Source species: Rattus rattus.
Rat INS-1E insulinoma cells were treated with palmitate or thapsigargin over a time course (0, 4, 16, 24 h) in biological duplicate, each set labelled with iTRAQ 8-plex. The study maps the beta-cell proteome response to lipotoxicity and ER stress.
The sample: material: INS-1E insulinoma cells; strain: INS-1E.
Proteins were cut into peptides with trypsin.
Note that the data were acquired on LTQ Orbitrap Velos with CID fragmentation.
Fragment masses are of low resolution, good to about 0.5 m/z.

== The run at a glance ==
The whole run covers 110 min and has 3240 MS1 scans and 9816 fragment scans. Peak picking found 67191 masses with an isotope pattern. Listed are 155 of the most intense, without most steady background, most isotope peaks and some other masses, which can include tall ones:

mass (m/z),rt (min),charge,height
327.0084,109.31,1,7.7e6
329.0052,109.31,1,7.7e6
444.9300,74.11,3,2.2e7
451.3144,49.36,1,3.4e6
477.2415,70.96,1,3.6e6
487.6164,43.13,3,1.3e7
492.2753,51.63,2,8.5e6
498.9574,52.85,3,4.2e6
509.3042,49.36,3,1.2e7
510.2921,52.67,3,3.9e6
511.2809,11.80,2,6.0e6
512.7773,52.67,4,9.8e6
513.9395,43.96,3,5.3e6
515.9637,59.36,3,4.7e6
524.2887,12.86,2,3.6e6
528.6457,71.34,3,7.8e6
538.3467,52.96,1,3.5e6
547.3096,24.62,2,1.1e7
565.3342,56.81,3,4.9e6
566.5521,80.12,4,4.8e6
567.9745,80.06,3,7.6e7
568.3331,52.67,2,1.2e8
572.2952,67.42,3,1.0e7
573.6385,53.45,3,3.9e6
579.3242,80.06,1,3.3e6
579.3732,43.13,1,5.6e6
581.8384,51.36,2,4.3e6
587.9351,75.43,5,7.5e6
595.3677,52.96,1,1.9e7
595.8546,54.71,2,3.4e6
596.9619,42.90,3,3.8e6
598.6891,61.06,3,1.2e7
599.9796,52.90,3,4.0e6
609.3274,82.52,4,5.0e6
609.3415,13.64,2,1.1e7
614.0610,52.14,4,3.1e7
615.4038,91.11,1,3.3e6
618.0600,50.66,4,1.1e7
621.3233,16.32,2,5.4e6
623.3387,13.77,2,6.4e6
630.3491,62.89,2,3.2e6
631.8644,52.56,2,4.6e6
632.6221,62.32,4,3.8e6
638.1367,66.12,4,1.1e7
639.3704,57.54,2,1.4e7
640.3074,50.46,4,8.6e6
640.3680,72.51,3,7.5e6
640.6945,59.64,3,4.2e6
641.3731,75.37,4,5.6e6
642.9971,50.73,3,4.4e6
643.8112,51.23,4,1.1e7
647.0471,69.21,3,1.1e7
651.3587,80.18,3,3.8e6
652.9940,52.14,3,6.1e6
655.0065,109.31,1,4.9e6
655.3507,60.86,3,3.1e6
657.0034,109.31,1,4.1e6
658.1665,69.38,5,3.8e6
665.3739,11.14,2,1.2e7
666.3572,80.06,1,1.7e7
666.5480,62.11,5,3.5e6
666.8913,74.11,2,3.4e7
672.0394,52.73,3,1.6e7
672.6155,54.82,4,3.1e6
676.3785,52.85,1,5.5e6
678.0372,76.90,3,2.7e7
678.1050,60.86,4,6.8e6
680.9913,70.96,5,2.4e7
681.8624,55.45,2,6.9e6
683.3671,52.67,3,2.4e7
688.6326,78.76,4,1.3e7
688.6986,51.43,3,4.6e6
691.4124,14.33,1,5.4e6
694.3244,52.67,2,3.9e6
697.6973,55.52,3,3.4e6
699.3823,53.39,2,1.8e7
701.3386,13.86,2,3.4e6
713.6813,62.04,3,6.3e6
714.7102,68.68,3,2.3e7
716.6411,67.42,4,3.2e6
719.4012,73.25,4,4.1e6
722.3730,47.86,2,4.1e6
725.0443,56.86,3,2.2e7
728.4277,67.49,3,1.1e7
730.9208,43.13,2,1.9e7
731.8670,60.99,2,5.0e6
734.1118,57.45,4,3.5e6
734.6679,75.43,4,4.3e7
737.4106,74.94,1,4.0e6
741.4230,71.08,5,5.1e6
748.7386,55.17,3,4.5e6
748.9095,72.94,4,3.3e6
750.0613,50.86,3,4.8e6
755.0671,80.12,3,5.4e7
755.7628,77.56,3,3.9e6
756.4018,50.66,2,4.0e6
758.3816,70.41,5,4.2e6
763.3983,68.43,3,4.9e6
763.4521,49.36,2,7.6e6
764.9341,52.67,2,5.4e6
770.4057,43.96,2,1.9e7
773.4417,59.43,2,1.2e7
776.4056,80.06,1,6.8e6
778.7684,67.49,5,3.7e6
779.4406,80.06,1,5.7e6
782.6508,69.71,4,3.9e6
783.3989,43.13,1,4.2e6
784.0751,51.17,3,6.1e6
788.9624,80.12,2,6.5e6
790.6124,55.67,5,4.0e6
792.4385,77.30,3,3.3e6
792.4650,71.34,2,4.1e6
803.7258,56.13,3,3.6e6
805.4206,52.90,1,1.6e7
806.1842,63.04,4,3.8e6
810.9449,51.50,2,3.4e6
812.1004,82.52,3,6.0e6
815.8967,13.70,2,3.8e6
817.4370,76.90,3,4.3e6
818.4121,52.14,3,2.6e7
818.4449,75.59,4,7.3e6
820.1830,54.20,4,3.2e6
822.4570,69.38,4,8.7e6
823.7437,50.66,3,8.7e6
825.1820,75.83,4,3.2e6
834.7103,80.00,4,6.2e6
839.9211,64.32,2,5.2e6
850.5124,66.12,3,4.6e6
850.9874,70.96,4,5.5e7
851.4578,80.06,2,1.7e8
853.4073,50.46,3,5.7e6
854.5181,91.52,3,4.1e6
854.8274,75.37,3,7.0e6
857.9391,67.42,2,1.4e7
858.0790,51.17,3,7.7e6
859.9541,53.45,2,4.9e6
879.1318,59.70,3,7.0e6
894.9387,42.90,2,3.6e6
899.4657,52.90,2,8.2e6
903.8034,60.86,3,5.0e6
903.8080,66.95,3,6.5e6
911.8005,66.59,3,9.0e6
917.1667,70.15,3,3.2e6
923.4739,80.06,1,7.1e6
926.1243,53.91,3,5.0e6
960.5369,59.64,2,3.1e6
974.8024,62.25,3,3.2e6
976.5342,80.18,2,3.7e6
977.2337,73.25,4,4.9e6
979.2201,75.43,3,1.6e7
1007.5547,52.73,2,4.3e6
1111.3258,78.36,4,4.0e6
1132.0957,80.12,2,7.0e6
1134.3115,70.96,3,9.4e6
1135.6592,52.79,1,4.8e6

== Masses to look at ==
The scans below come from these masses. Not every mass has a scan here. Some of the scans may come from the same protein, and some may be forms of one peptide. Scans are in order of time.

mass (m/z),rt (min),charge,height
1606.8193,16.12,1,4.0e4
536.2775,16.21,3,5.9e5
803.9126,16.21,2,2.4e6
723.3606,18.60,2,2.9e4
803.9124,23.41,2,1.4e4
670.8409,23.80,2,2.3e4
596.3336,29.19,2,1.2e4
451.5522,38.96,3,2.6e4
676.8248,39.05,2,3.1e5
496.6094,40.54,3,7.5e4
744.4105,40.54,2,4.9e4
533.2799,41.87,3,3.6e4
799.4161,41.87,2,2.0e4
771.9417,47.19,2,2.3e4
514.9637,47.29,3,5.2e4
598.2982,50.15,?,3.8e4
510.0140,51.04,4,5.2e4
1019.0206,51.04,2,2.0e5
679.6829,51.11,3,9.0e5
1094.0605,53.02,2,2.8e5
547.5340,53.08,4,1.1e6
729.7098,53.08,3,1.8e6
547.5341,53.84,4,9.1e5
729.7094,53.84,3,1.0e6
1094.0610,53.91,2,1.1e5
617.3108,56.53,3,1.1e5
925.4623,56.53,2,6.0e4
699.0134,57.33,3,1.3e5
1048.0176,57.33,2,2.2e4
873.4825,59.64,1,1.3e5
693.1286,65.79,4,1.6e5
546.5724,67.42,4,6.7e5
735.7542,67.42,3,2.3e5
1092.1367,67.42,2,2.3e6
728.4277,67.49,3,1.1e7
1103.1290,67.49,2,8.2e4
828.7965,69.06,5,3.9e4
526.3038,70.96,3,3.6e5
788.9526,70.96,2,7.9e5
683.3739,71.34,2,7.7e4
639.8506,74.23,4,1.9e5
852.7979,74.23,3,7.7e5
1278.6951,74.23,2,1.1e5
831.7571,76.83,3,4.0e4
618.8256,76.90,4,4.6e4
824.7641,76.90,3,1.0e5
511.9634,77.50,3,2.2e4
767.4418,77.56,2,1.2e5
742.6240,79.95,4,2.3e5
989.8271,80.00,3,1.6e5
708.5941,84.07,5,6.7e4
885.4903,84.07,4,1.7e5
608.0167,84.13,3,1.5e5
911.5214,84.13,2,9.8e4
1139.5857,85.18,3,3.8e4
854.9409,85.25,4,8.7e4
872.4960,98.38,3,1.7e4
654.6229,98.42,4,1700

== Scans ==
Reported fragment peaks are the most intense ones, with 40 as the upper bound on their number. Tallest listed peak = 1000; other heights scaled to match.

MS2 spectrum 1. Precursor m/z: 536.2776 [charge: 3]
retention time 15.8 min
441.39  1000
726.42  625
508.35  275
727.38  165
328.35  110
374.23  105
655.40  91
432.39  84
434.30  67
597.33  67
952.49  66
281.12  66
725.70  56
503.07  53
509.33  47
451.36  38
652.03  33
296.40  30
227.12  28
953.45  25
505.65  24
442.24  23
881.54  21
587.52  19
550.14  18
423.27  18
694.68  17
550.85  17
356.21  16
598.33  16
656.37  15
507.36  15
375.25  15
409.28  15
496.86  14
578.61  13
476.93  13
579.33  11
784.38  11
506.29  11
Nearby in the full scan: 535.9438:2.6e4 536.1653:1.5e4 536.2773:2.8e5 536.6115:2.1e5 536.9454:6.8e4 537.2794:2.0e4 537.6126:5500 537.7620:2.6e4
Best match: [iTRAQ8plex]-EYEPEM[Oxidation]GK[iTRAQ8plex], probability 0.99
What each peak is:
441.39: y5²⁺
726.42: b3
508.35: y2
727.38: b3 13C
328.35: y3²⁺
655.40: y3
432.39: y5-H2O²⁺
434.30: b1
597.33: b2
952.49: b5
509.33: y2 13C
451.36: y1
953.45: b5 13C
505.65: y6²⁺
881.54: y5
598.33: b2 13C
656.37: y3 13C

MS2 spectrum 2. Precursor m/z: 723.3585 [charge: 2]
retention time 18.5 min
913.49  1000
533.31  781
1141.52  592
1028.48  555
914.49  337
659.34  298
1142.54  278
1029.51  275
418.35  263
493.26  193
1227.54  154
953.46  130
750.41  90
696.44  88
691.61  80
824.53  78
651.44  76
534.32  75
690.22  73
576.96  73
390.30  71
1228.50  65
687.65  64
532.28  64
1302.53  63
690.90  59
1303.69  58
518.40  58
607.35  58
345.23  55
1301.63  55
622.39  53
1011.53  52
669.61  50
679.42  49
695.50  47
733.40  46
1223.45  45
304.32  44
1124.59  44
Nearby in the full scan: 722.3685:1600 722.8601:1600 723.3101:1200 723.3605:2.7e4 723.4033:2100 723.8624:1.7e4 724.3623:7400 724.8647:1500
Best match: [iTRAQ8plex]-IDYQESSSGR, probability 0.99
What each peak is:
913.49: y8
533.31: b2
1028.48: y9
914.49: y8 13C
1029.51: y9 13C
418.35: b1
493.26: y5
953.46: b5
750.41: y7
696.44: b3
824.53: b4
534.32: b2 13C
390.30: a1
622.39: y6
1011.53: y9-NH3
679.42: b3-NH3
733.40: y7-NH3

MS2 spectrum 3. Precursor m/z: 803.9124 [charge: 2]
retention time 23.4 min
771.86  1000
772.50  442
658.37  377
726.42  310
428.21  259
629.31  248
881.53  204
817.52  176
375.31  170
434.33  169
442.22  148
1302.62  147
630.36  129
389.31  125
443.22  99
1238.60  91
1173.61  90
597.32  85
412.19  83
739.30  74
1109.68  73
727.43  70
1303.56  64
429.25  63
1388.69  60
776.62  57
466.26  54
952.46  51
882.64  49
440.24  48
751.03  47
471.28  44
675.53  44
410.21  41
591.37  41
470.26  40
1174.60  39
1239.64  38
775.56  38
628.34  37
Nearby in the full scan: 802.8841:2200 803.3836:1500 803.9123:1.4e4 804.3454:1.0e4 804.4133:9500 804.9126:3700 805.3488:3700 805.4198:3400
The same neutral mass as scan 1, in a different charge state, but 8 min later. The peaks in common include scan 1's b1, b2, b3, b5 and y5.
Best match: [iTRAQ8plex]-EYEPEM[Oxidation]GK[iTRAQ8plex], probability 0.90
What each peak is:
726.42: b3
881.53: y5
434.33: b1
1173.61: y7
597.32: b2
727.43: b3 13C
952.46: b5
882.64: y5 13C
1174.60: y7 13C

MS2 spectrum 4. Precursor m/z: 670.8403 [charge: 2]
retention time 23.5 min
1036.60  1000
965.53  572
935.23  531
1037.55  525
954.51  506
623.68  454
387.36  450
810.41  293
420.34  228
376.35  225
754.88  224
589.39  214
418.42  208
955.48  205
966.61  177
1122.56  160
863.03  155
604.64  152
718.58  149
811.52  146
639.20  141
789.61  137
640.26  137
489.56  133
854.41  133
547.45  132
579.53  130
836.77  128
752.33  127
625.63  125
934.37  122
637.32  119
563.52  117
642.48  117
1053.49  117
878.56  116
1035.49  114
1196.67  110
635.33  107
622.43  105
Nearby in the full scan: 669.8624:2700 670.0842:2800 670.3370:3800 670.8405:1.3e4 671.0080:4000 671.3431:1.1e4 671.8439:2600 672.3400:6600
Best match: [iTRAQ8plex]-ASC[Carbamidomethyl]ESDVLR, probability 0.99
What each peak is:
965.53: y8
954.51: b6
387.36: y3
376.35: b1
589.39: y5
955.48: b6 13C
966.61: y8 13C
718.58: y6
752.33: b4
1053.49: b7
878.56: y7
1035.49: b7-H2O

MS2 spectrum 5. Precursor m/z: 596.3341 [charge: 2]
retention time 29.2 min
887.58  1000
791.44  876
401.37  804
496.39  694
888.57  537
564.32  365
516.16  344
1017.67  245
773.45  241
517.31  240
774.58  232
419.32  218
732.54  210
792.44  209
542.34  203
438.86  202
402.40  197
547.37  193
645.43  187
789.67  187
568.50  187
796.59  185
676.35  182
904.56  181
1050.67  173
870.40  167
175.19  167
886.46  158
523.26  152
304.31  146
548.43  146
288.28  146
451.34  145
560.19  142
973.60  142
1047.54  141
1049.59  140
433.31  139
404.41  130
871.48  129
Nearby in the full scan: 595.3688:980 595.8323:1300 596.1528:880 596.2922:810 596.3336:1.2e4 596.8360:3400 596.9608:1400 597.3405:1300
Best match: [iTRAQ8plex]-NQEDLLR, probability 0.99
What each peak is:
887.58: b5-NH3
791.44: b4
401.37: y3
888.57: b5-NH3 13C
1017.67: b6
773.45: y6 or b4-H2O
419.32: b1
792.44: b4 13C
402.40: y3 13C
547.37: b2
645.43: y5
676.35: b3
904.56: b5
175.19: y1
886.46: b5-H2O
288.28: y2

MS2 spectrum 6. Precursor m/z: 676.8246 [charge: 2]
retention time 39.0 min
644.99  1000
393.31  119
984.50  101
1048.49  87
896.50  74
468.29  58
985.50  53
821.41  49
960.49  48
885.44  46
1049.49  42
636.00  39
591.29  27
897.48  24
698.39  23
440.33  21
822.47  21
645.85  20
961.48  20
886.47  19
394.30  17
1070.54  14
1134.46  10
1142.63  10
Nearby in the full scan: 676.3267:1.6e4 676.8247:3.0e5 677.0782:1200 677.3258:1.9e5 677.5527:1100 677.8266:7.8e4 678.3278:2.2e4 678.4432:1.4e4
Best match: [iTRAQ8plex]-YTEM[Oxidation]DFAR, probability 0.90
What each peak is:
393.31: y3
468.29: b1
960.49: b5
885.44: y7
698.39: b3
440.33: a1
961.48: b5 13C
886.47: y7 13C
394.30: y3 13C

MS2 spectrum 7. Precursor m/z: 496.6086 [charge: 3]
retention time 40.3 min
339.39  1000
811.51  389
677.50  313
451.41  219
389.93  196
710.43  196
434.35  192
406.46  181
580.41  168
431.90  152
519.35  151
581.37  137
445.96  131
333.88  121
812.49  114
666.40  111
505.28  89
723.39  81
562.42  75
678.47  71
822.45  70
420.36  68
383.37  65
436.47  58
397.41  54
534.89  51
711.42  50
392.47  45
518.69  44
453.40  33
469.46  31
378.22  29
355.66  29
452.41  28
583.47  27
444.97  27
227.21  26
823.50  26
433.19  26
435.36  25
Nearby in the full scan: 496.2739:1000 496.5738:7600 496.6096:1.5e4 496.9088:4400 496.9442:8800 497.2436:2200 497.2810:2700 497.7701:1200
Best match: [iTRAQ8plex]-EFETPEK[iTRAQ8plex], probability 0.98
What each peak is:
339.39: y3²⁺
811.51: b4
677.50: y3
451.41: y1
389.93: y4²⁺
710.43: b3
434.35: b1
406.46: b4²⁺
580.41: y2
445.96: b5-H2O²⁺ or y5-NH3²⁺
812.49: b4 13C
562.42: y2-H2O
678.47: y3 13C
397.41: b4-H2O²⁺
711.42: b3 13C
452.41: y1 13C
435.36: b1 13C

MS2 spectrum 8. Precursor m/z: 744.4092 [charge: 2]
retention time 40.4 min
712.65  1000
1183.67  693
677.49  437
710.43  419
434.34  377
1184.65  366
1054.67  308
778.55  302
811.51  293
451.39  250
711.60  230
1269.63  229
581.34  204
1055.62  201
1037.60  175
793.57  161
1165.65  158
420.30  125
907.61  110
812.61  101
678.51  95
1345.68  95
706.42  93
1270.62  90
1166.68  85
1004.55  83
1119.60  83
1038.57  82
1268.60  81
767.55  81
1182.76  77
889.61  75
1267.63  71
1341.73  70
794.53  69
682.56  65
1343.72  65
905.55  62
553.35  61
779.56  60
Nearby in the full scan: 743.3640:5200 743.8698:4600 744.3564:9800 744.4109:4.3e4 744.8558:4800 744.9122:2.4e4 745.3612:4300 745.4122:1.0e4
The same neutral mass as scan 7, in a different charge state and at about the same time. Shared peaks include that scan's b1, b3, b4, y1 and y3.
Best match: [iTRAQ8plex]-EFETPEK[iTRAQ8plex], probability 0.99
What each peak is:
677.49: y3
710.43: b3
434.34: b1
1054.67: y6
778.55: y4
811.51: b4
451.39: y1
711.60: b3 13C
581.34: b2
1055.62: y6 13C
1037.60: b6
793.57: b4-H2O
907.61: y5
812.61: b4 13C
678.51: y3 13C
1038.57: b6 13C
889.61: y5-H2O
794.53: b4-H2O 13C
682.56: a3
553.35: a2
779.56: y4 13C

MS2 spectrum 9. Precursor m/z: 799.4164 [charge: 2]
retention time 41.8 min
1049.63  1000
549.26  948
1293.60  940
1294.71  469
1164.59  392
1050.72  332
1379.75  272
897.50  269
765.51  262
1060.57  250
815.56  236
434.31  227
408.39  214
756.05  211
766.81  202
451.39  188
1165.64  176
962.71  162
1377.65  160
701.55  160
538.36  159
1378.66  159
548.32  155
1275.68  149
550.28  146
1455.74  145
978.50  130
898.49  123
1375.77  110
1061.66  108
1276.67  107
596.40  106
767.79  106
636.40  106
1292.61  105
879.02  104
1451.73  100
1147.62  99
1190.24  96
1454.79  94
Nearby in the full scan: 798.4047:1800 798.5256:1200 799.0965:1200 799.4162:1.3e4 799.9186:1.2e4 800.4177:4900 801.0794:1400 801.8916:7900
Best match: [iTRAQ8plex]-EDSFNYSK[iTRAQ8plex], probability 0.99
What each peak is:
1049.63: y6
549.26: b2
1164.59: y7
1050.72: y6 13C
897.50: b5
765.51: b4-H2O
1060.57: b6
815.56: y4
434.31: b1
408.39: y4²⁺
451.39: y1
1165.64: y7 13C
962.71: y5
701.55: y3
538.36: y2
550.28: b2 13C
898.49: b5 13C
1061.66: b6 13C
636.40: b3
1147.62: b7

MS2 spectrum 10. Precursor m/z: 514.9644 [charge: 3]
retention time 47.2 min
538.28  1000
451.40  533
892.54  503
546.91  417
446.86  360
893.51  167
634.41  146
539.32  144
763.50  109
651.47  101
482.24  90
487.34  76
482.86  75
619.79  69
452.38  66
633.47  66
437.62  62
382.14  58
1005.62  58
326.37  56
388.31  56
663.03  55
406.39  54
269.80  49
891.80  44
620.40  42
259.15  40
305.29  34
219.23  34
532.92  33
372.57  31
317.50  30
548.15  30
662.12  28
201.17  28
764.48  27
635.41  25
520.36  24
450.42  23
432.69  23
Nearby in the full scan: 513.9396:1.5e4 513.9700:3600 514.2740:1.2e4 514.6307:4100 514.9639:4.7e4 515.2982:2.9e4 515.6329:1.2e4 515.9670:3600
Best match: [iTRAQ8plex]-TVEEELSK[iTRAQ8plex], probability 0.99
What each peak is:
538.28: y2
451.40: y1
892.54: b5
546.91: b7²⁺
446.86: b5²⁺
893.51: b5 13C
634.41: b3
539.32: y2 13C
763.50: b4
651.47: y3
487.34: b2-H2O
452.38: y1 13C
633.47: y3-H2O
1005.62: b6
326.37: y3²⁺
406.39: b1
269.80: y2²⁺
764.48: b4 13C
635.41: b3 13C

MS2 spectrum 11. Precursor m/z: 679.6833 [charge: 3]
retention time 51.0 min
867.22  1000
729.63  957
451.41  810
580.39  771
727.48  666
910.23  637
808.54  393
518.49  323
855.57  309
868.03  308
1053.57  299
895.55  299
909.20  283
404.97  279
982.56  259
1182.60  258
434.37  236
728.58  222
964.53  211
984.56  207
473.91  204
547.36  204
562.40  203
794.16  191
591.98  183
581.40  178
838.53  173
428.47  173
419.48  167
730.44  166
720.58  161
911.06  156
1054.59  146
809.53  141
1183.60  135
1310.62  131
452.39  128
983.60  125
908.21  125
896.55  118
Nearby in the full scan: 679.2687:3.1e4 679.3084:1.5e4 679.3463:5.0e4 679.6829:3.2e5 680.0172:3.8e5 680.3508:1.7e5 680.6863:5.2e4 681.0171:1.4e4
Best match: [iTRAQ8plex]-ELNFSSAEQM[Oxidation]EK[iTRAQ8plex], probability 0.99
What each peak is:
729.63: b10²⁺
451.41: y1
580.39: y2
727.48: y3
808.54: b4
518.49: b7-H2O²⁺
855.57: y4
1053.57: b7
895.55: b5
404.97: b4²⁺
982.56: b6
1182.60: b8
434.37: b1 or y1-NH3
728.58: y3 13C
964.53: b6-H2O
984.56: y5
547.36: b2
562.40: y2-H2O
794.16: b11²⁺
591.98: b8²⁺
581.40: y2 13C
838.53: y4-NH3
428.47: y4²⁺
720.58: b10-H2O²⁺
1054.59: b7 13C
809.53: b4 13C
1183.60: b8 13C
1310.62: b9
452.39: y1 13C
983.60: b6 13C
896.55: b5 13C

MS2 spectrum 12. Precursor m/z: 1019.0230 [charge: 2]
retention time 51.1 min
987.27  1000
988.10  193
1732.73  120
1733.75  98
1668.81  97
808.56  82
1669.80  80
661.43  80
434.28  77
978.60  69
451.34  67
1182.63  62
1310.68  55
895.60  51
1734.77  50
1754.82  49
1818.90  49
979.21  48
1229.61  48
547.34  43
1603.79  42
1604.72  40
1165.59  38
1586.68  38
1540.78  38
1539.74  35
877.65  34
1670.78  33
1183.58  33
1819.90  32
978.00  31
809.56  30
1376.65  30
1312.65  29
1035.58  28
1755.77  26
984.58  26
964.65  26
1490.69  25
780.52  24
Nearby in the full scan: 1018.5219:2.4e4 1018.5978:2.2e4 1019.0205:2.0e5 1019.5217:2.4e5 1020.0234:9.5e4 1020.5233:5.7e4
The same neutral mass as scan 11, in a different charge state and at about the same time. Recurring here: that scan's b2, b4, b5, b8, b9, y1 and y5.
Best match: [iTRAQ8plex]-ELNFSSAEQM[Oxidation]EK[iTRAQ8plex], probability 0.99
What each peak is:
808.56: b4
661.43: b3
451.34: y1
1182.63: b8
1310.68: b9
895.60: b5
1229.61: y8
547.34: b2
1603.79: y11
1604.72: y11 13C
1165.59: b8-NH3
1586.68: b11
1183.58: b8 13C
809.56: b4 13C
1376.65: y9
1035.58: b7-H2O
984.58: y5
964.65: b6-H2O
1490.69: y10
780.52: a4

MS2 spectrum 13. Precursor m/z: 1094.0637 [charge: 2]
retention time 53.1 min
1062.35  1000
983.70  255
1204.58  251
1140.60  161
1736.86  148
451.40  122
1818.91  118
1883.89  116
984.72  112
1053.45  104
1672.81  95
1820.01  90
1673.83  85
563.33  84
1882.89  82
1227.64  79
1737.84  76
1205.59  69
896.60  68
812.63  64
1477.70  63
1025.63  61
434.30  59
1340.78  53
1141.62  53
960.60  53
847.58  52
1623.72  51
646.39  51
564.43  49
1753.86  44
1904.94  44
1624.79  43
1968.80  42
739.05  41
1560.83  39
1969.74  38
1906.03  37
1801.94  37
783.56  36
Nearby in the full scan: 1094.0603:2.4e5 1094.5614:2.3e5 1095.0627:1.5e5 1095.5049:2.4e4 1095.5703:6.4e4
Best match: [iTRAQ8plex]-EEM[Oxidation]HLEDSANFIK[iTRAQ8plex], probability 0.99
What each peak is:
983.70: y6
1204.58: b7
1736.86: b12
451.40: y1
984.72: y6 13C
563.33: b2
1227.64: y8
1737.84: b12 13C
1205.59: b7 13C
896.60: y5
1477.70: y10
1340.78: y9
960.60: b5
847.58: b4
1623.72: b11
646.39: b8²⁺
564.43: y2
1753.86: y12
739.05: b10²⁺

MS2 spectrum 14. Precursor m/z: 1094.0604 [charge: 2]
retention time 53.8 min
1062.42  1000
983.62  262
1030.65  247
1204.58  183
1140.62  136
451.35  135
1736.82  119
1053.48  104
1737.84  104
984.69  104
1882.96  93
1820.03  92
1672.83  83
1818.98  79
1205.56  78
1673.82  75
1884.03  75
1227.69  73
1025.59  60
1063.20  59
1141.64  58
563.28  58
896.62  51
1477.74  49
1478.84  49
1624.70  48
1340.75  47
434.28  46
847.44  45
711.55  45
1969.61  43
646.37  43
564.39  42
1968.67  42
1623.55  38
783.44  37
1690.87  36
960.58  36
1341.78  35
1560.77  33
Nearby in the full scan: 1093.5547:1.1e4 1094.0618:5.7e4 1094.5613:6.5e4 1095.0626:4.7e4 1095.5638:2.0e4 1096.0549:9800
The same precursor as scan 13. The peaks in common include that scan's b12, y1, y2, y5, y6, y8, y9 and y10.
Best match: [iTRAQ8plex]-EEM[Oxidation]HLEDSANFIK[iTRAQ8plex], probability 0.99
What each peak is:
983.62: y6
1204.58: b7
451.35: y1
1736.82: b12
1737.84: b12 13C
984.69: y6 13C
1205.56: b7 13C
1227.69: y8
563.28: b2
896.62: y5
1477.74: y10
1478.84: y10 13C
1340.75: y9
847.44: b4
711.55: y3
646.37: b8²⁺
564.39: y2
960.58: b5
1341.78: y9 13C

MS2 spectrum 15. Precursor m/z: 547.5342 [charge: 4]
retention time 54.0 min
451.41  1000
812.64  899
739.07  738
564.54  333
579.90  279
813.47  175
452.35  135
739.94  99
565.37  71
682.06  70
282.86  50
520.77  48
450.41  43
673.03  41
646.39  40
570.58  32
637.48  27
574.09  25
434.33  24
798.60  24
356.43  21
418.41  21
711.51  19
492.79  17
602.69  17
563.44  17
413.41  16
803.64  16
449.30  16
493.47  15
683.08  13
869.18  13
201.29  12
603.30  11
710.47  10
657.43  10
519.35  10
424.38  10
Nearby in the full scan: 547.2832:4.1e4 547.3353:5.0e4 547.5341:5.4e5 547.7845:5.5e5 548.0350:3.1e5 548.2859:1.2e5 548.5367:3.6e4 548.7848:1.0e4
Same neutral mass as scan 14, in a different charge state and at about the same time. Shared peaks include scan 14's b8²⁺, y1 and y2.
Best match: [iTRAQ8plex]-EEM[Oxidation]HLEDSANFIK[iTRAQ8plex], probability 0.99
What each peak is:
451.41: y1
812.64: b11²⁺
739.07: b10²⁺
564.54: y2
452.35: y1 13C
565.37: y2 13C
682.06: b9²⁺
282.86: y2²⁺
673.03: b9-H2O²⁺
646.39: b8²⁺
637.48: b8-H2O²⁺
356.43: y3²⁺

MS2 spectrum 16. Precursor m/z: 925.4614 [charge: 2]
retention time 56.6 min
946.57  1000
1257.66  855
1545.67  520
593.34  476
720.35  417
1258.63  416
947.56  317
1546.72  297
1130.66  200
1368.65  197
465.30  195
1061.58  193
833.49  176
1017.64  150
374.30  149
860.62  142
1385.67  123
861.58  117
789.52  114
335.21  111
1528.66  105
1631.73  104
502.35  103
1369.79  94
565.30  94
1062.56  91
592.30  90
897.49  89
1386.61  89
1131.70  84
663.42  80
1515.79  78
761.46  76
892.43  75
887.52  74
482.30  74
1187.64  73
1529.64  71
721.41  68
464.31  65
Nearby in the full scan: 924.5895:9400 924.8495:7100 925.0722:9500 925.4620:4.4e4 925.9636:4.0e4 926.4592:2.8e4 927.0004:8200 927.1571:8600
Best match: [iTRAQ8plex]-C[Carbamidomethyl]QPVDLLGAQEC[Carbamidomethyl]R, probability 0.99
What each peak is:
946.57: y8
1257.66: y11
593.34: b2
720.35: y6
1258.63: y11 13C
947.56: y8 13C
1130.66: b7
1368.65: y12-NH3 or b10-H2O
465.30: b1
1061.58: y9
833.49: y7
1017.64: b6
1385.67: y12
789.52: b4
335.21: y2
565.30: a2
1062.56: y9 13C
592.30: y4
1386.61: y12 13C
1131.70: b7 13C
663.42: y5
1515.79: b11
761.46: a4
887.52: b5-NH3
1187.64: b8
721.41: y6 13C
464.31: y3

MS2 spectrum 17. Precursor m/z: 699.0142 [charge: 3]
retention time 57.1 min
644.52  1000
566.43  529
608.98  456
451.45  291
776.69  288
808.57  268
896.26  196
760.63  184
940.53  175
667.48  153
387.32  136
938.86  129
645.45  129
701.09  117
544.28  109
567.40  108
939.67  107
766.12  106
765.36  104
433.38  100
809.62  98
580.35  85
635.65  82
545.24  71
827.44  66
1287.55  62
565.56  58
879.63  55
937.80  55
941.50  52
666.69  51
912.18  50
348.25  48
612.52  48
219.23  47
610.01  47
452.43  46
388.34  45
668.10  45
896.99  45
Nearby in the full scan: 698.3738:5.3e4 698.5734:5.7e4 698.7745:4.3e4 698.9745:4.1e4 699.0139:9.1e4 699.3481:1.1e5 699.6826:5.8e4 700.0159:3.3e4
Best match: [iTRAQ8plex]-QM[Oxidation]SC[Carbamidomethyl]LM[Oxidation]EALEDK[iTRAQ8plex], probability 0.99
What each peak is:
644.52: b8²⁺
566.43: y2
608.98: b7²⁺
451.45: y1
808.57: y4
940.53: b5
667.48: b3
701.09: b9²⁺
544.28: b6²⁺
567.40: y2 13C
765.36: b10²⁺
433.38: b1
809.62: y4 13C
580.35: b2
827.44: b4
1287.55: b8
879.63: y5
941.50: b5 13C
348.25: y3²⁺
452.43: y1 13C

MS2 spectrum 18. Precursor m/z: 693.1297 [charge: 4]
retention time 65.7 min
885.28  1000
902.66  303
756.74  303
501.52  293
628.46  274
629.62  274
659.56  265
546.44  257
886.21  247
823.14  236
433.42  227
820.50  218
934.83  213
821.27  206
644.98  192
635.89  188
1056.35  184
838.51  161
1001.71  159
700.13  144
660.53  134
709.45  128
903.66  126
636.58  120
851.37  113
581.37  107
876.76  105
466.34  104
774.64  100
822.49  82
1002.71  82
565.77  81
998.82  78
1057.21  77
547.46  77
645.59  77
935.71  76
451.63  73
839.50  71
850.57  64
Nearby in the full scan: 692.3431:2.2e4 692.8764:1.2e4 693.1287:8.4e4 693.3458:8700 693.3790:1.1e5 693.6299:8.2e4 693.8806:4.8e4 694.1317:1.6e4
Best match: [iTRAQ8plex]-QLLDQVEQIQK[iTRAQ8plex]EQDYQR, probability 0.99
What each peak is:
885.28: y11²⁺
902.66: b5
756.74: y9²⁺
659.56: b3
546.44: b2
433.42: b1
820.50: y10²⁺ or y6-H2O
934.83: y12²⁺
1056.35: y14²⁺
838.51: y6
1001.71: b6
700.13: y8²⁺
660.53: b3 13C
709.45: y5
903.66: b5 13C
581.37: y4
466.34: y3
774.64: b4
1002.71: b6 13C
998.82: y13²⁺
547.46: b2 13C
839.50: y6 13C

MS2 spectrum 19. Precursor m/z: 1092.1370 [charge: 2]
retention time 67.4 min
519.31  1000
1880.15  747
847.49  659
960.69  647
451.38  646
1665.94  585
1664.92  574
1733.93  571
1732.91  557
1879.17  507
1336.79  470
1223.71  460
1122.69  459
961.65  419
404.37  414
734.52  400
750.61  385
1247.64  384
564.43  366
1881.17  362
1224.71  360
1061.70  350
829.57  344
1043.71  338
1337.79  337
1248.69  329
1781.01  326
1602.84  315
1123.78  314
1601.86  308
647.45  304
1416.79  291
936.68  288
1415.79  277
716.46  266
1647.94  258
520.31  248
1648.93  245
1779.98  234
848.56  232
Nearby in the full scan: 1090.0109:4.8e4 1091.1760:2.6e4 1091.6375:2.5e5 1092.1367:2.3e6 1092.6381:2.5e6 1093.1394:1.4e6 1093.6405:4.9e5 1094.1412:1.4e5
Best match: [iTRAQ8plex]-VDQSILTGESVSVIK[iTRAQ8plex], probability 0.99
What each peak is:
519.31: b2
847.49: b5
960.69: b6
451.38: y1
1665.94: y13 13C
1664.92: y13
1733.93: b14 13C
1732.91: b14
1336.79: y10
1223.71: y9
1122.69: y8
961.65: b6 13C
404.37: b1
734.52: b4
750.61: y4
1247.64: b9
564.43: y2
1224.71: y9 13C
1061.70: b7
829.57: b5-H2O
1043.71: b7-H2O
1337.79: y10 13C
1248.69: b9 13C
1602.84: b13-H2O 13C
1123.78: y8 13C
1601.86: b13-H2O
647.45: b3
1416.79: b11-NH3
936.68: y6
1415.79: b11-H2O
716.46: b4-H2O
1647.94: y13-NH3
520.31: b2 13C
1648.93: y13-NH3 13C
1779.98: y14
848.56: b5 13C

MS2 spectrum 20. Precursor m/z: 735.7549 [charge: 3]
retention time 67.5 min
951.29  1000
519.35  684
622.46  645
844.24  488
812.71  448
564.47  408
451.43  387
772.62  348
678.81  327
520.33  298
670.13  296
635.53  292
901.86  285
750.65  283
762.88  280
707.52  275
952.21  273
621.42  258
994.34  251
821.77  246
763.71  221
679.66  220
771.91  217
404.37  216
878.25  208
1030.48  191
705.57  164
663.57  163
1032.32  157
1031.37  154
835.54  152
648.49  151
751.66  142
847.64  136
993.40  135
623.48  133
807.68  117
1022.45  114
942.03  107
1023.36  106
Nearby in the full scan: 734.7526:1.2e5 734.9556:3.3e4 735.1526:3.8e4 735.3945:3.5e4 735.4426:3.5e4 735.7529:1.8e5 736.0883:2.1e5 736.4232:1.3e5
Relative to scan 19, the neutral mass is about 21.98 Da heavier. Recurring here: scan 19's b1, b2, b5, y1, y2 and y4.
Best match: [iTRAQ8plex]-VDQSILTGESVSVIK[iTRAQ8plex] with a sodium ion in place of a proton (+21.982 Da); the site is not settled, probability 0.90
What each peak is:
519.35: b2
844.24: y13²⁺
812.71: b13-H2O²⁺
564.47: y2
451.43: y1
678.81: b10²⁺
520.33: b2 13C
670.13: b10-H2O²⁺
635.53: b9²⁺
901.86: y14²⁺
750.65: y4
821.77: b13²⁺
771.91: b12²⁺
404.37: b1
878.25: b14²⁺
663.57: y3
751.66: y4 13C
847.64: b5

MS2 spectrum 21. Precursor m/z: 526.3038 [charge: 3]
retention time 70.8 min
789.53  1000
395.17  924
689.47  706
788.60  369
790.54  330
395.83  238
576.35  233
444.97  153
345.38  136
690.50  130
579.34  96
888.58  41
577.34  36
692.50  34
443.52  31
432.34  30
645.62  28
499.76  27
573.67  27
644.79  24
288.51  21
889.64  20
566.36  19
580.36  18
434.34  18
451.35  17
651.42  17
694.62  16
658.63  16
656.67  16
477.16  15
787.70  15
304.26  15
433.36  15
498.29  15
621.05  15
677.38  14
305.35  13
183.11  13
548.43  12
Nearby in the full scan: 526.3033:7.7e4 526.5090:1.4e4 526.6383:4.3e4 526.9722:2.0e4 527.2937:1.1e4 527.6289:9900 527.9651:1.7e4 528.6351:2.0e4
Best match: [iTRAQ8plex]-DGVIVPIFQER, probability 0.99
What each peak is:
789.53: y6
395.17: b5²⁺ or y6²⁺
689.47: b4
788.60: b5
790.54: y6 13C
576.35: b3
444.97: y7²⁺
345.38: b4²⁺
690.50: b4 13C
579.34: y4
888.58: y7
577.34: b3 13C
692.50: y5
443.52: b6²⁺
432.34: y3
499.76: b7²⁺
573.67: b8²⁺
889.64: y7 13C
580.36: y4 13C

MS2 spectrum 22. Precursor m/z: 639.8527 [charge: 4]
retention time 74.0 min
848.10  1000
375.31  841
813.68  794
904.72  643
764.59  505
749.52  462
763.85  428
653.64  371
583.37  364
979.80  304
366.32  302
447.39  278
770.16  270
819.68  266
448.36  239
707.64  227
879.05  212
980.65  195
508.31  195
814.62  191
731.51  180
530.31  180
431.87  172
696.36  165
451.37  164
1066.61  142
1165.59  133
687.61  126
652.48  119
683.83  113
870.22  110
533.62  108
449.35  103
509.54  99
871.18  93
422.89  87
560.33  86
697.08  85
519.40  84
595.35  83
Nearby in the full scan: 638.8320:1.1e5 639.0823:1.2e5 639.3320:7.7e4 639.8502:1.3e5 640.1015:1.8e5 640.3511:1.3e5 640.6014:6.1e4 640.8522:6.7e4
Best match: [iTRAQ8plex]-TIEEC[Carbamidomethyl]EVILM[Oxidation]VGLPGSGK[iTRAQ8plex], probability 0.99
What each peak is:
848.10: b12²⁺
375.31: y5²⁺
904.72: b13²⁺
749.52: y5
583.37: y9²⁺
770.16: b10²⁺
819.68: b11²⁺
508.31: y2
731.51: y5-H2O
431.87: y6²⁺
696.36: y11²⁺ or b9²⁺
451.37: y1
1066.61: b6
1165.59: b7 or y9
687.61: b9-H2O²⁺ or y11-H2O²⁺
652.48: y4
519.40: b2
595.35: y3

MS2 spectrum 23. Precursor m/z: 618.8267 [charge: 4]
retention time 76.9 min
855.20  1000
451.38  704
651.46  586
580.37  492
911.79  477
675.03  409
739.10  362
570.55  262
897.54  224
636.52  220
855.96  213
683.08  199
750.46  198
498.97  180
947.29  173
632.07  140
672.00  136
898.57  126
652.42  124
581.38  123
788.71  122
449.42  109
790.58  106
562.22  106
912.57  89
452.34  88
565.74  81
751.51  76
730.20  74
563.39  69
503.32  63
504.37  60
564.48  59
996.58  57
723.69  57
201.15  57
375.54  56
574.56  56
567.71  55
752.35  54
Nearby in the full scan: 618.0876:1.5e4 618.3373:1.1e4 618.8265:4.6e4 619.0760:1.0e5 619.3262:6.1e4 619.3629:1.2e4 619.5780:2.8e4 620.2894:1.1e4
Best match: [iTRAQ8plex]-STGEAFVQFASQEIAEK[iTRAQ8plex] + a sodium ion in place of a proton (+21.982 Da) (site open), probability 0.90
What each peak is:
855.20: b13²⁺
451.38: y1
651.46: y3
580.37: y2
911.79: b14²⁺
675.03: y9²⁺
739.10: y10²⁺
897.54: b6 or y13²⁺
636.52: b9²⁺
750.46: b5
498.97: b7²⁺
947.29: b15²⁺
672.00: b10²⁺
652.42: y3 13C
581.38: y2 13C
788.71: y11²⁺
449.42: b6²⁺ or y5-H2O²⁺
452.34: y1 13C
751.51: b5 13C
996.58: b7

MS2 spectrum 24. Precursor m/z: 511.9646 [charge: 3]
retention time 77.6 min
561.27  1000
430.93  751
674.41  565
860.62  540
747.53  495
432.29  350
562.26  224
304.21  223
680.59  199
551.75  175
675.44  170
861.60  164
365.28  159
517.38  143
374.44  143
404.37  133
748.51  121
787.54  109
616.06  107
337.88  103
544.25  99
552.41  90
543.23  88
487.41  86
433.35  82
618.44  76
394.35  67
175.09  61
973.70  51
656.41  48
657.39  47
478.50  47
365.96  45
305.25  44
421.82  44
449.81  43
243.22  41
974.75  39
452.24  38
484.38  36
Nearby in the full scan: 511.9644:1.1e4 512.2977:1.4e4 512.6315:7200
Best match: [iTRAQ8plex]-VLTELLEQER, probability 0.99
What each peak is:
561.27: y4
430.93: b5²⁺
674.41: y5
860.62: b5
747.53: b4
432.29: y3
562.26: y4 13C
304.21: y2
680.59: b9²⁺
551.75: b7²⁺
675.44: y5 13C
861.60: b5 13C
517.38: b2
374.44: b4²⁺
404.37: b1
748.51: b4 13C
787.54: y6
616.06: b8²⁺
337.88: y5²⁺
544.25: y4-NH3
543.23: y4-H2O or b7-H2O²⁺
487.41: b6²⁺
433.35: y3 13C
618.44: b3
394.35: y6²⁺
175.09: y1
973.70: b6
656.41: y5-H2O
478.50: b6-H2O²⁺
421.82: b5-H2O²⁺
449.81: y7-H2O²⁺
974.75: b6 13C

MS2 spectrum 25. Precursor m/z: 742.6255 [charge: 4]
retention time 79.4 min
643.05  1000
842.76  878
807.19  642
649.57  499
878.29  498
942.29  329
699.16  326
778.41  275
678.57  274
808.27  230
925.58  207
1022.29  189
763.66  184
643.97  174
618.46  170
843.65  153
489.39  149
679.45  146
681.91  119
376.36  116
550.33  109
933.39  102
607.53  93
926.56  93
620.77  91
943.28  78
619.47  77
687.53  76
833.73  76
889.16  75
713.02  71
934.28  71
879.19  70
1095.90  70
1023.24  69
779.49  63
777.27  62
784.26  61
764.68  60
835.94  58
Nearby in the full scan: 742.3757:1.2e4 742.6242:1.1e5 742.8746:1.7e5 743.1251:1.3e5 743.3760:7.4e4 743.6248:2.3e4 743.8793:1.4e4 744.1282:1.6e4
Best match: [iTRAQ8plex]-ALEC[Carbamidomethyl]FC[Carbamidomethyl]QAASEVGK[iTRAQ8plex]EEFLDR, probability 0.99
What each peak is:
643.05: b8²⁺
842.76: y12²⁺
807.19: y11²⁺
649.57: y8²⁺
878.29: y13²⁺
942.29: y14²⁺
699.16: y9²⁺
778.41: b4
678.57: b9²⁺
925.58: b5
1022.29: y15²⁺
763.66: y10²⁺
618.46: b3
489.39: b2
679.45: y5
681.91: y15³⁺
376.36: b1
550.33: y4
607.53: b7²⁺
926.56: b5 13C
619.47: b3 13C
833.73: y12-H2O²⁺
713.02: b10-H2O²⁺
1095.90: y16²⁺
779.49: b4 13C
784.26: y17³⁺
835.94: b12²⁺

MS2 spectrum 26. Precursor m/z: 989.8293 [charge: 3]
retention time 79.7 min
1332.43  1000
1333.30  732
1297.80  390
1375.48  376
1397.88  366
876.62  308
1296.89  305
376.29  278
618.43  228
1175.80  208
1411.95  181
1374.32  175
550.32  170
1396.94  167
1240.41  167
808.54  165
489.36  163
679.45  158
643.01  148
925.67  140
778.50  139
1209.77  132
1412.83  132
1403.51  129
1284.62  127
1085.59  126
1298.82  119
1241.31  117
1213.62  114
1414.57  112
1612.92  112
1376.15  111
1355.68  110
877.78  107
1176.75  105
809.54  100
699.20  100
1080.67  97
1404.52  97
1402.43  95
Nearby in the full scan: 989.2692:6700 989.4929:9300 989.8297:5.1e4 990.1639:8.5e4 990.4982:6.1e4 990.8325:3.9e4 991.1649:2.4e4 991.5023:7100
Same neutral mass as scan 25, at another charge and at about the same time. The peaks in common include scan 25's b2, b3, b4, b5, b8²⁺, y4, y5 and y9²⁺.
Best match: [iTRAQ8plex]-ALEC[Carbamidomethyl]FC[Carbamidomethyl]QAASEVGK[iTRAQ8plex]EEFLDR, probability 0.99
What each peak is:
1297.80: y8
1296.89: y19²⁺
376.29: b1
618.43: b3
1175.80: y17²⁺
550.32: y4
1396.94: y9
1240.41: y18²⁺
808.54: y6
489.36: b2
679.45: y5
643.01: b8²⁺
925.67: b5
778.50: b4
1209.77: b16²⁺
1284.62: b8
1085.59: b6
1298.82: y8 13C
1213.62: b7
1612.92: y11
1355.68: b9
809.54: y6 13C
699.20: y9²⁺
1080.67: b14²⁺

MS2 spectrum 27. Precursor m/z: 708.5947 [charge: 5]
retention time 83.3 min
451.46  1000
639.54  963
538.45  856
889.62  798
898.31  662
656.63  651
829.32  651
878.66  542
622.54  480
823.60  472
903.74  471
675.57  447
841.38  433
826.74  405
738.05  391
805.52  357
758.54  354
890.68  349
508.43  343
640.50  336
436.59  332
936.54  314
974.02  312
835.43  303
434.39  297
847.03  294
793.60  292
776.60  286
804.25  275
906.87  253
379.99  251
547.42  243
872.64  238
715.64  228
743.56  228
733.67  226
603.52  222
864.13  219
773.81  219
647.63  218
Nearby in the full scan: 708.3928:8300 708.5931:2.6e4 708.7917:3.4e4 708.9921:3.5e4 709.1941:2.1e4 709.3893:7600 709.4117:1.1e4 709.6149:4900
Best match: [iTRAQ8plex]-EIQTLM[Oxidation]QFGDTEIK[iTRAQ8plex]ATAVDIATSK[iTRAQ8plex], probability 0.99
What each peak is:
451.46: y1
639.54: y3
538.45: y2
889.62: b5
823.60: y5
675.57: b3
758.54: b4-H2O
890.68: b5 13C
640.50: y3 13C
835.43: y18³⁺
434.39: b1
776.60: b4
547.42: b2
872.64: b5-NH3
743.56: y16³⁺

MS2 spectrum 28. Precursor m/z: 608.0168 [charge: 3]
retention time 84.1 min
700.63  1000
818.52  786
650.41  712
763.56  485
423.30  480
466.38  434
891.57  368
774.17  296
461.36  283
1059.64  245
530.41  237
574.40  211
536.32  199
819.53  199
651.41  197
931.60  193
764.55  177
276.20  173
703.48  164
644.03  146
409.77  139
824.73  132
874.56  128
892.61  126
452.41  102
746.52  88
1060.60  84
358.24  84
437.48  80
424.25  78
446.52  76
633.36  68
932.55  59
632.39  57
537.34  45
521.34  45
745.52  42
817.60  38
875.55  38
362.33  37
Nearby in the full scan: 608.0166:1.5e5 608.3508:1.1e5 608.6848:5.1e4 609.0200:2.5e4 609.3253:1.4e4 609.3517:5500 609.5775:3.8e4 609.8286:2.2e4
Best match: [iTRAQ8plex]-GVLEDIQLNLFTR, probability 0.99
What each peak is:
700.63: b10²⁺
818.52: b5
650.41: y5
763.56: y6
423.30: y3
466.38: b6²⁺
891.57: y7
774.17: b11²⁺
461.36: b2
1059.64: b7
530.41: b7²⁺
574.40: b3
536.32: y4
819.53: b5 13C
651.41: y5 13C
931.60: b6
764.55: y6 13C
276.20: y2
703.48: b4
644.03: b9²⁺
409.77: b5²⁺
824.73: b12²⁺
874.56: y7-NH3
892.61: y7 13C
1060.60: b7 13C
437.48: y7-H2O²⁺
424.25: y3 13C
446.52: y7²⁺
633.36: y5-NH3
932.55: b6 13C
632.39: y5-H2O
537.34: y4 13C
521.34: b7-H2O²⁺
745.52: y6-H2O
875.55: y7-NH3 13C
362.33: b1

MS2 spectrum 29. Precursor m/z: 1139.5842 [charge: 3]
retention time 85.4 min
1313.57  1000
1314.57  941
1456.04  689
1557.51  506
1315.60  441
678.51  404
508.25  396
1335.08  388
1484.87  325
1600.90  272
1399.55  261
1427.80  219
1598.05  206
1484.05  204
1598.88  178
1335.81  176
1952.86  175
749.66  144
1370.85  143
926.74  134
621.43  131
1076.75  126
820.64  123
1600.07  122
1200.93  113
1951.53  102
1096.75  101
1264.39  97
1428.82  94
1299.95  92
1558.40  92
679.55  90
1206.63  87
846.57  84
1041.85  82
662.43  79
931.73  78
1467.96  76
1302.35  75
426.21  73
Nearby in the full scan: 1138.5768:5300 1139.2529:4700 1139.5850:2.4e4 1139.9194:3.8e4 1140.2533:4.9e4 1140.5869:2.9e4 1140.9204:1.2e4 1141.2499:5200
Best match: [iTRAQ8plex]-NNEC[Carbamidomethyl]C[Carbamidomethyl]M[Oxidation]AIPLSQIVFIEEQAAGIGK[iTRAQ8plex], probability 0.90
What each peak is:
1313.57: b8
1314.57: b8 13C
678.51: y4
508.25: y2
1335.08: b20²⁺
1484.05: b24²⁺
749.66: y5
926.74: b13²⁺
621.43: y3
820.64: y6
679.55: y4 13C
1206.63: y9
662.43: b3
931.73: y7-NH3

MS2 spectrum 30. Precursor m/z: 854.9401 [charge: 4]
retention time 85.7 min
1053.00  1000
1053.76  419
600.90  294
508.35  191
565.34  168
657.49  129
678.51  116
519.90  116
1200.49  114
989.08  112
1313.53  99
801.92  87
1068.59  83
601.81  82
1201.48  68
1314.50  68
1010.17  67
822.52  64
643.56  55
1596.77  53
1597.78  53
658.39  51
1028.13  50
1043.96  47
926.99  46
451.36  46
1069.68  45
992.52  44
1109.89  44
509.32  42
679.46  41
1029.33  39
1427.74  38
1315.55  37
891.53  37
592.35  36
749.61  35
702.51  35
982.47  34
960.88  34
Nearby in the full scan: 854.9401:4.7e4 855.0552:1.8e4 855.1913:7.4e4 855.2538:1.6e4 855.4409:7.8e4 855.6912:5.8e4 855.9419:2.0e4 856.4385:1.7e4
Same neutral mass as scan 29, in a different charge state and at about the same time. Recurring here: that scan's b8, y2, y4 and y5.
Best match: [iTRAQ8plex]-NNEC[Carbamidomethyl]C[Carbamidomethyl]M[Oxidation]AIPLSQIVFIEEQAAGIGK[iTRAQ8plex], probability 0.90
What each peak is:
1053.00: y17²⁺
600.90: b7²⁺
508.35: y2
565.34: b6²⁺
657.49: b8²⁺
678.51: y4
1200.49: b7
1313.53: b8
1201.48: b7 13C
1314.50: b8 13C
822.52: b4
451.36: y1
509.32: y2 13C
679.46: y4 13C
749.61: y5
982.47: b5

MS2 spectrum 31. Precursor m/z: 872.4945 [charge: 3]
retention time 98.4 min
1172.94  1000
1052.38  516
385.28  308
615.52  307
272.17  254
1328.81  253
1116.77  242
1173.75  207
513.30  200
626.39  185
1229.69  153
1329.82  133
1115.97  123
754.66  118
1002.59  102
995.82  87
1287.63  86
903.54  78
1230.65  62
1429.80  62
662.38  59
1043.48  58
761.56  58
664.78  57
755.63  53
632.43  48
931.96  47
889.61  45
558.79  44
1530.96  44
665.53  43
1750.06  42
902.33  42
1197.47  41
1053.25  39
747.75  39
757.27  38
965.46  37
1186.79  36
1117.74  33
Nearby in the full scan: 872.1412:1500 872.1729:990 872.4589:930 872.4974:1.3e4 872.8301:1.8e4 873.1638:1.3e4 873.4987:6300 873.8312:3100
Best match: [iTRAQ8plex]-DVIEQLNLVTTW[Dioxidation]LQLQIPR, probability 0.85 / anything else, probability 0.15
What each peak is:
1172.94: b17²⁺
1052.38: b15²⁺
385.28: y3
615.52: b8²⁺
272.17: y2
1328.81: b9
513.30: y4
626.39: y5
1229.69: b8
1329.82: b9 13C
1115.97: b16²⁺
1002.59: b6
995.82: b14²⁺
1287.63: y10
1230.65: b8 13C
1429.80: b10
761.56: b4
664.78: b9²⁺
632.43: b3
889.61: b5
558.79: b7²⁺
1530.96: b11
1186.79: y9

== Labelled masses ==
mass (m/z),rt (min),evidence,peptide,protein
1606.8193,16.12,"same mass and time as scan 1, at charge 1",[iTRAQ8plex]-EYEPEM[Oxidation]GK[iTRAQ8plex],Atp2a2 (or a close relative)
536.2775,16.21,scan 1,[iTRAQ8plex]-EYEPEM[Oxidation]GK[iTRAQ8plex],Atp2a2 (or a close relative)
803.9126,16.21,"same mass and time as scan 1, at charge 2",[iTRAQ8plex]-EYEPEM[Oxidation]GK[iTRAQ8plex],Atp2a2 (or a close relative)
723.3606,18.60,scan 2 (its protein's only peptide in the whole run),[iTRAQ8plex]-IDYQESSSGR,Cenpc (rests on one peptide)
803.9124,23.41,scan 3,[iTRAQ8plex]-EYEPEM[Oxidation]GK[iTRAQ8plex],Atp2a2 (or a close relative)
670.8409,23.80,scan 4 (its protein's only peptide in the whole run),[iTRAQ8plex]-ASC[Carbamidomethyl]ESDVLR,Igf1r (rests on one peptide)
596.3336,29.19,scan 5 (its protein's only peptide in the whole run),[iTRAQ8plex]-NQEDLLR,Dph6 (rests on one peptide)
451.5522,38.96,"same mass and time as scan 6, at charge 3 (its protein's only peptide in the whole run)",[iTRAQ8plex]-YTEM[Oxidation]DFAR,Mrto4 (rests on one peptide)
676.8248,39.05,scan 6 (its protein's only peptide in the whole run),[iTRAQ8plex]-YTEM[Oxidation]DFAR,Mrto4 (rests on one peptide)
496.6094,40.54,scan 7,[iTRAQ8plex]-EFETPEK[iTRAQ8plex],Nop58
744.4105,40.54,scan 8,[iTRAQ8plex]-EFETPEK[iTRAQ8plex],Nop58
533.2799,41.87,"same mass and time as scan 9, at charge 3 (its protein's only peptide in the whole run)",[iTRAQ8plex]-EDSFNYSK[iTRAQ8plex],Tjp2 (rests on one peptide)
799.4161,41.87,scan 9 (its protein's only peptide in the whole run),[iTRAQ8plex]-EDSFNYSK[iTRAQ8plex],Tjp2 (rests on one peptide)
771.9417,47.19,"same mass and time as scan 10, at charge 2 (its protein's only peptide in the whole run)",[iTRAQ8plex]-TVEEELSK[iTRAQ8plex],Ppp1r2 (rests on one peptide)
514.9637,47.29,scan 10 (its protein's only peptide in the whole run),[iTRAQ8plex]-TVEEELSK[iTRAQ8plex],Ppp1r2 (rests on one peptide)
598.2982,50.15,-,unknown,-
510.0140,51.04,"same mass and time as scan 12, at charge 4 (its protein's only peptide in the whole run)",[iTRAQ8plex]-ELNFSSAEQM[Oxidation]EK[iTRAQ8plex],Pde6d (rests on one peptide)
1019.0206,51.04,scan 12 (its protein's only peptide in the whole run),[iTRAQ8plex]-ELNFSSAEQM[Oxidation]EK[iTRAQ8plex],Pde6d (rests on one peptide)
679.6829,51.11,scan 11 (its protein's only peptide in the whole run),[iTRAQ8plex]-ELNFSSAEQM[Oxidation]EK[iTRAQ8plex],Pde6d (rests on one peptide)
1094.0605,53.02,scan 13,[iTRAQ8plex]-EEM[Oxidation]HLEDSANFIK[iTRAQ8plex],Atp2a2
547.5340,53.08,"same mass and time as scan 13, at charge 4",[iTRAQ8plex]-EEM[Oxidation]HLEDSANFIK[iTRAQ8plex],Atp2a2
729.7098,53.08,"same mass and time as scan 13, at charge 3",[iTRAQ8plex]-EEM[Oxidation]HLEDSANFIK[iTRAQ8plex],Atp2a2
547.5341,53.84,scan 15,[iTRAQ8plex]-EEM[Oxidation]HLEDSANFIK[iTRAQ8plex],Atp2a2
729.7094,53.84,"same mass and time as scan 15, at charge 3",[iTRAQ8plex]-EEM[Oxidation]HLEDSANFIK[iTRAQ8plex],Atp2a2
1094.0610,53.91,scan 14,[iTRAQ8plex]-EEM[Oxidation]HLEDSANFIK[iTRAQ8plex],Atp2a2
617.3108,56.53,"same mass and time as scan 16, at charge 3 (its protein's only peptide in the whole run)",[iTRAQ8plex]-C[Carbamidomethyl]QPVDLLGAQEC[Carbamidomethyl]R,Adam15 (rests on one peptide)
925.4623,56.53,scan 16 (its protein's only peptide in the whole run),[iTRAQ8plex]-C[Carbamidomethyl]QPVDLLGAQEC[Carbamidomethyl]R,Adam15 (rests on one peptide)
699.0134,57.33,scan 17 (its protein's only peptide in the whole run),[iTRAQ8plex]-QM[Oxidation]SC[Carbamidomethyl]LM[Oxidation]EALEDK[iTRAQ8plex],Glg1 (rests on one peptide)
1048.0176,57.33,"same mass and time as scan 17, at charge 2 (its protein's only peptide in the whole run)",[iTRAQ8plex]-QM[Oxidation]SC[Carbamidomethyl]LM[Oxidation]EALEDK[iTRAQ8plex],Glg1 (rests on one peptide)
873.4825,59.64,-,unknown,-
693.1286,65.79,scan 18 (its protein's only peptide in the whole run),[iTRAQ8plex]-QLLDQVEQIQK[iTRAQ8plex]EQDYQR,Tmed4 (rests on one peptide)
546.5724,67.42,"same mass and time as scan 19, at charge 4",[iTRAQ8plex]-VDQSILTGESVSVIK[iTRAQ8plex],Atp2a2 (or a close relative)
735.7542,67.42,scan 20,[iTRAQ8plex]-VDQSILTGESVSVIK[iTRAQ8plex] with a sodium ion in place of a proton (+21.982 Da) (unlocalised),Atp2a2 (or a close relative)
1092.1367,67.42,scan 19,[iTRAQ8plex]-VDQSILTGESVSVIK[iTRAQ8plex],Atp2a2 (or a close relative)
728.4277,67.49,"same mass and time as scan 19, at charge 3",[iTRAQ8plex]-VDQSILTGESVSVIK[iTRAQ8plex],Atp2a2 (or a close relative)
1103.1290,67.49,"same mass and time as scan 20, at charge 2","[iTRAQ8plex]-VDQSILTGESVSVIK[iTRAQ8plex] plus a sodium ion in place of a proton (+21.982 Da), site not determined",Atp2a2 (or a close relative)
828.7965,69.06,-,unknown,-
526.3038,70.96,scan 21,[iTRAQ8plex]-DGVIVPIFQER,Fuca1
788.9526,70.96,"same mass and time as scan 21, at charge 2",[iTRAQ8plex]-DGVIVPIFQER,Fuca1
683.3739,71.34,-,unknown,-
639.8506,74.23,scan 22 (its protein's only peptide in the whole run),[iTRAQ8plex]-TIEEC[Carbamidomethyl]EVILM[Oxidation]VGLPGSGK[iTRAQ8plex],Hnrnpul2 (rests on one peptide)
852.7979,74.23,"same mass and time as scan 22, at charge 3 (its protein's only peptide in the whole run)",[iTRAQ8plex]-TIEEC[Carbamidomethyl]EVILM[Oxidation]VGLPGSGK[iTRAQ8plex],Hnrnpul2 (rests on one peptide)
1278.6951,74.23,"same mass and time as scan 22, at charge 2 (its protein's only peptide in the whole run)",[iTRAQ8plex]-TIEEC[Carbamidomethyl]EVILM[Oxidation]VGLPGSGK[iTRAQ8plex],Hnrnpul2 (rests on one peptide)
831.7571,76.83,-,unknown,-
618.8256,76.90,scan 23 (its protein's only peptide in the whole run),[iTRAQ8plex]-STGEAFVQFASQEIAEK[iTRAQ8plex] with a sodium ion in place of a proton (+21.982 Da) (unlocalised),Hnrnph1 (or a close relative) (rests on one peptide)
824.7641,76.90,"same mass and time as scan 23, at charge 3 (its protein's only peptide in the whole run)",[iTRAQ8plex]-STGEAFVQFASQEIAEK[iTRAQ8plex] + a sodium ion in place of a proton (+21.982 Da) (site open),Hnrnph1 (or a close relative) (rests on one peptide)
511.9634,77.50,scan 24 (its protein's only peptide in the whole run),[iTRAQ8plex]-VLTELLEQER,"Treacher Collins Franceschetti syndrome 1, homolog (Predicted), isoform CRA_a (A6IXE0) (rests on one peptide)"
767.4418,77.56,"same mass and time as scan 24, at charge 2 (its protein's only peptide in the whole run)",[iTRAQ8plex]-VLTELLEQER,"Treacher Collins Franceschetti syndrome 1, homolog (Predicted), isoform CRA_a (A6IXE0) (rests on one peptide)"
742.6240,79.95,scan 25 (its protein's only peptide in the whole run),[iTRAQ8plex]-ALEC[Carbamidomethyl]FC[Carbamidomethyl]QAASEVGK[iTRAQ8plex]EEFLDR,Nup160 (rests on one peptide)
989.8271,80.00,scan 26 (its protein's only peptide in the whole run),[iTRAQ8plex]-ALEC[Carbamidomethyl]FC[Carbamidomethyl]QAASEVGK[iTRAQ8plex]EEFLDR,Nup160 (rests on one peptide)
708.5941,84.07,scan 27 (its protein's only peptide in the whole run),[iTRAQ8plex]-EIQTLM[Oxidation]QFGDTEIK[iTRAQ8plex]ATAVDIATSK[iTRAQ8plex],Hspa12a (rests on one peptide)
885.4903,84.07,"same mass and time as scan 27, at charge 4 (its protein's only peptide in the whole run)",[iTRAQ8plex]-EIQTLM[Oxidation]QFGDTEIK[iTRAQ8plex]ATAVDIATSK[iTRAQ8plex],Hspa12a (rests on one peptide)
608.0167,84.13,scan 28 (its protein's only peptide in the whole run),[iTRAQ8plex]-GVLEDIQLNLFTR,Eprs1 (rests on one peptide)
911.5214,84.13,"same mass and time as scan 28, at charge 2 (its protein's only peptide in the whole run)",[iTRAQ8plex]-GVLEDIQLNLFTR,Eprs1 (rests on one peptide)
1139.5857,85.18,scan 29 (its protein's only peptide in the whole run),[iTRAQ8plex]-NNEC[Carbamidomethyl]C[Carbamidomethyl]M[Oxidation]AIPLSQIVFIEEQAAGIGK[iTRAQ8plex],Vps36 (rests on one peptide)
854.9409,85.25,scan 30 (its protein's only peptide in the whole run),[iTRAQ8plex]-NNEC[Carbamidomethyl]C[Carbamidomethyl]M[Oxidation]AIPLSQIVFIEEQAAGIGK[iTRAQ8plex],Vps36 (rests on one peptide)
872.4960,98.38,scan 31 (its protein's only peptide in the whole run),[iTRAQ8plex]-DVIEQLNLVTTW[Dioxidation]LQLQIPR,Psme1 (rests on one peptide)
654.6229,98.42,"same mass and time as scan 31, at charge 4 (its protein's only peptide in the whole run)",[iTRAQ8plex]-DVIEQLNLVTTW[Dioxidation]LQLQIPR,Psme1 (rests on one peptide)

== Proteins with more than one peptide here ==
- Scans 1, 3, 13, 14, 15, 19 and 20: 3 peptides of Sarcoplasmic/endoplasmic reticulum calcium ATPase 2 (Atp2a2, P11507, Rattus norvegicus). These scans cover residues 121-128, 175-189 and 573-585 of its 1043 residues. 2 of the peptides could also come from a close relative.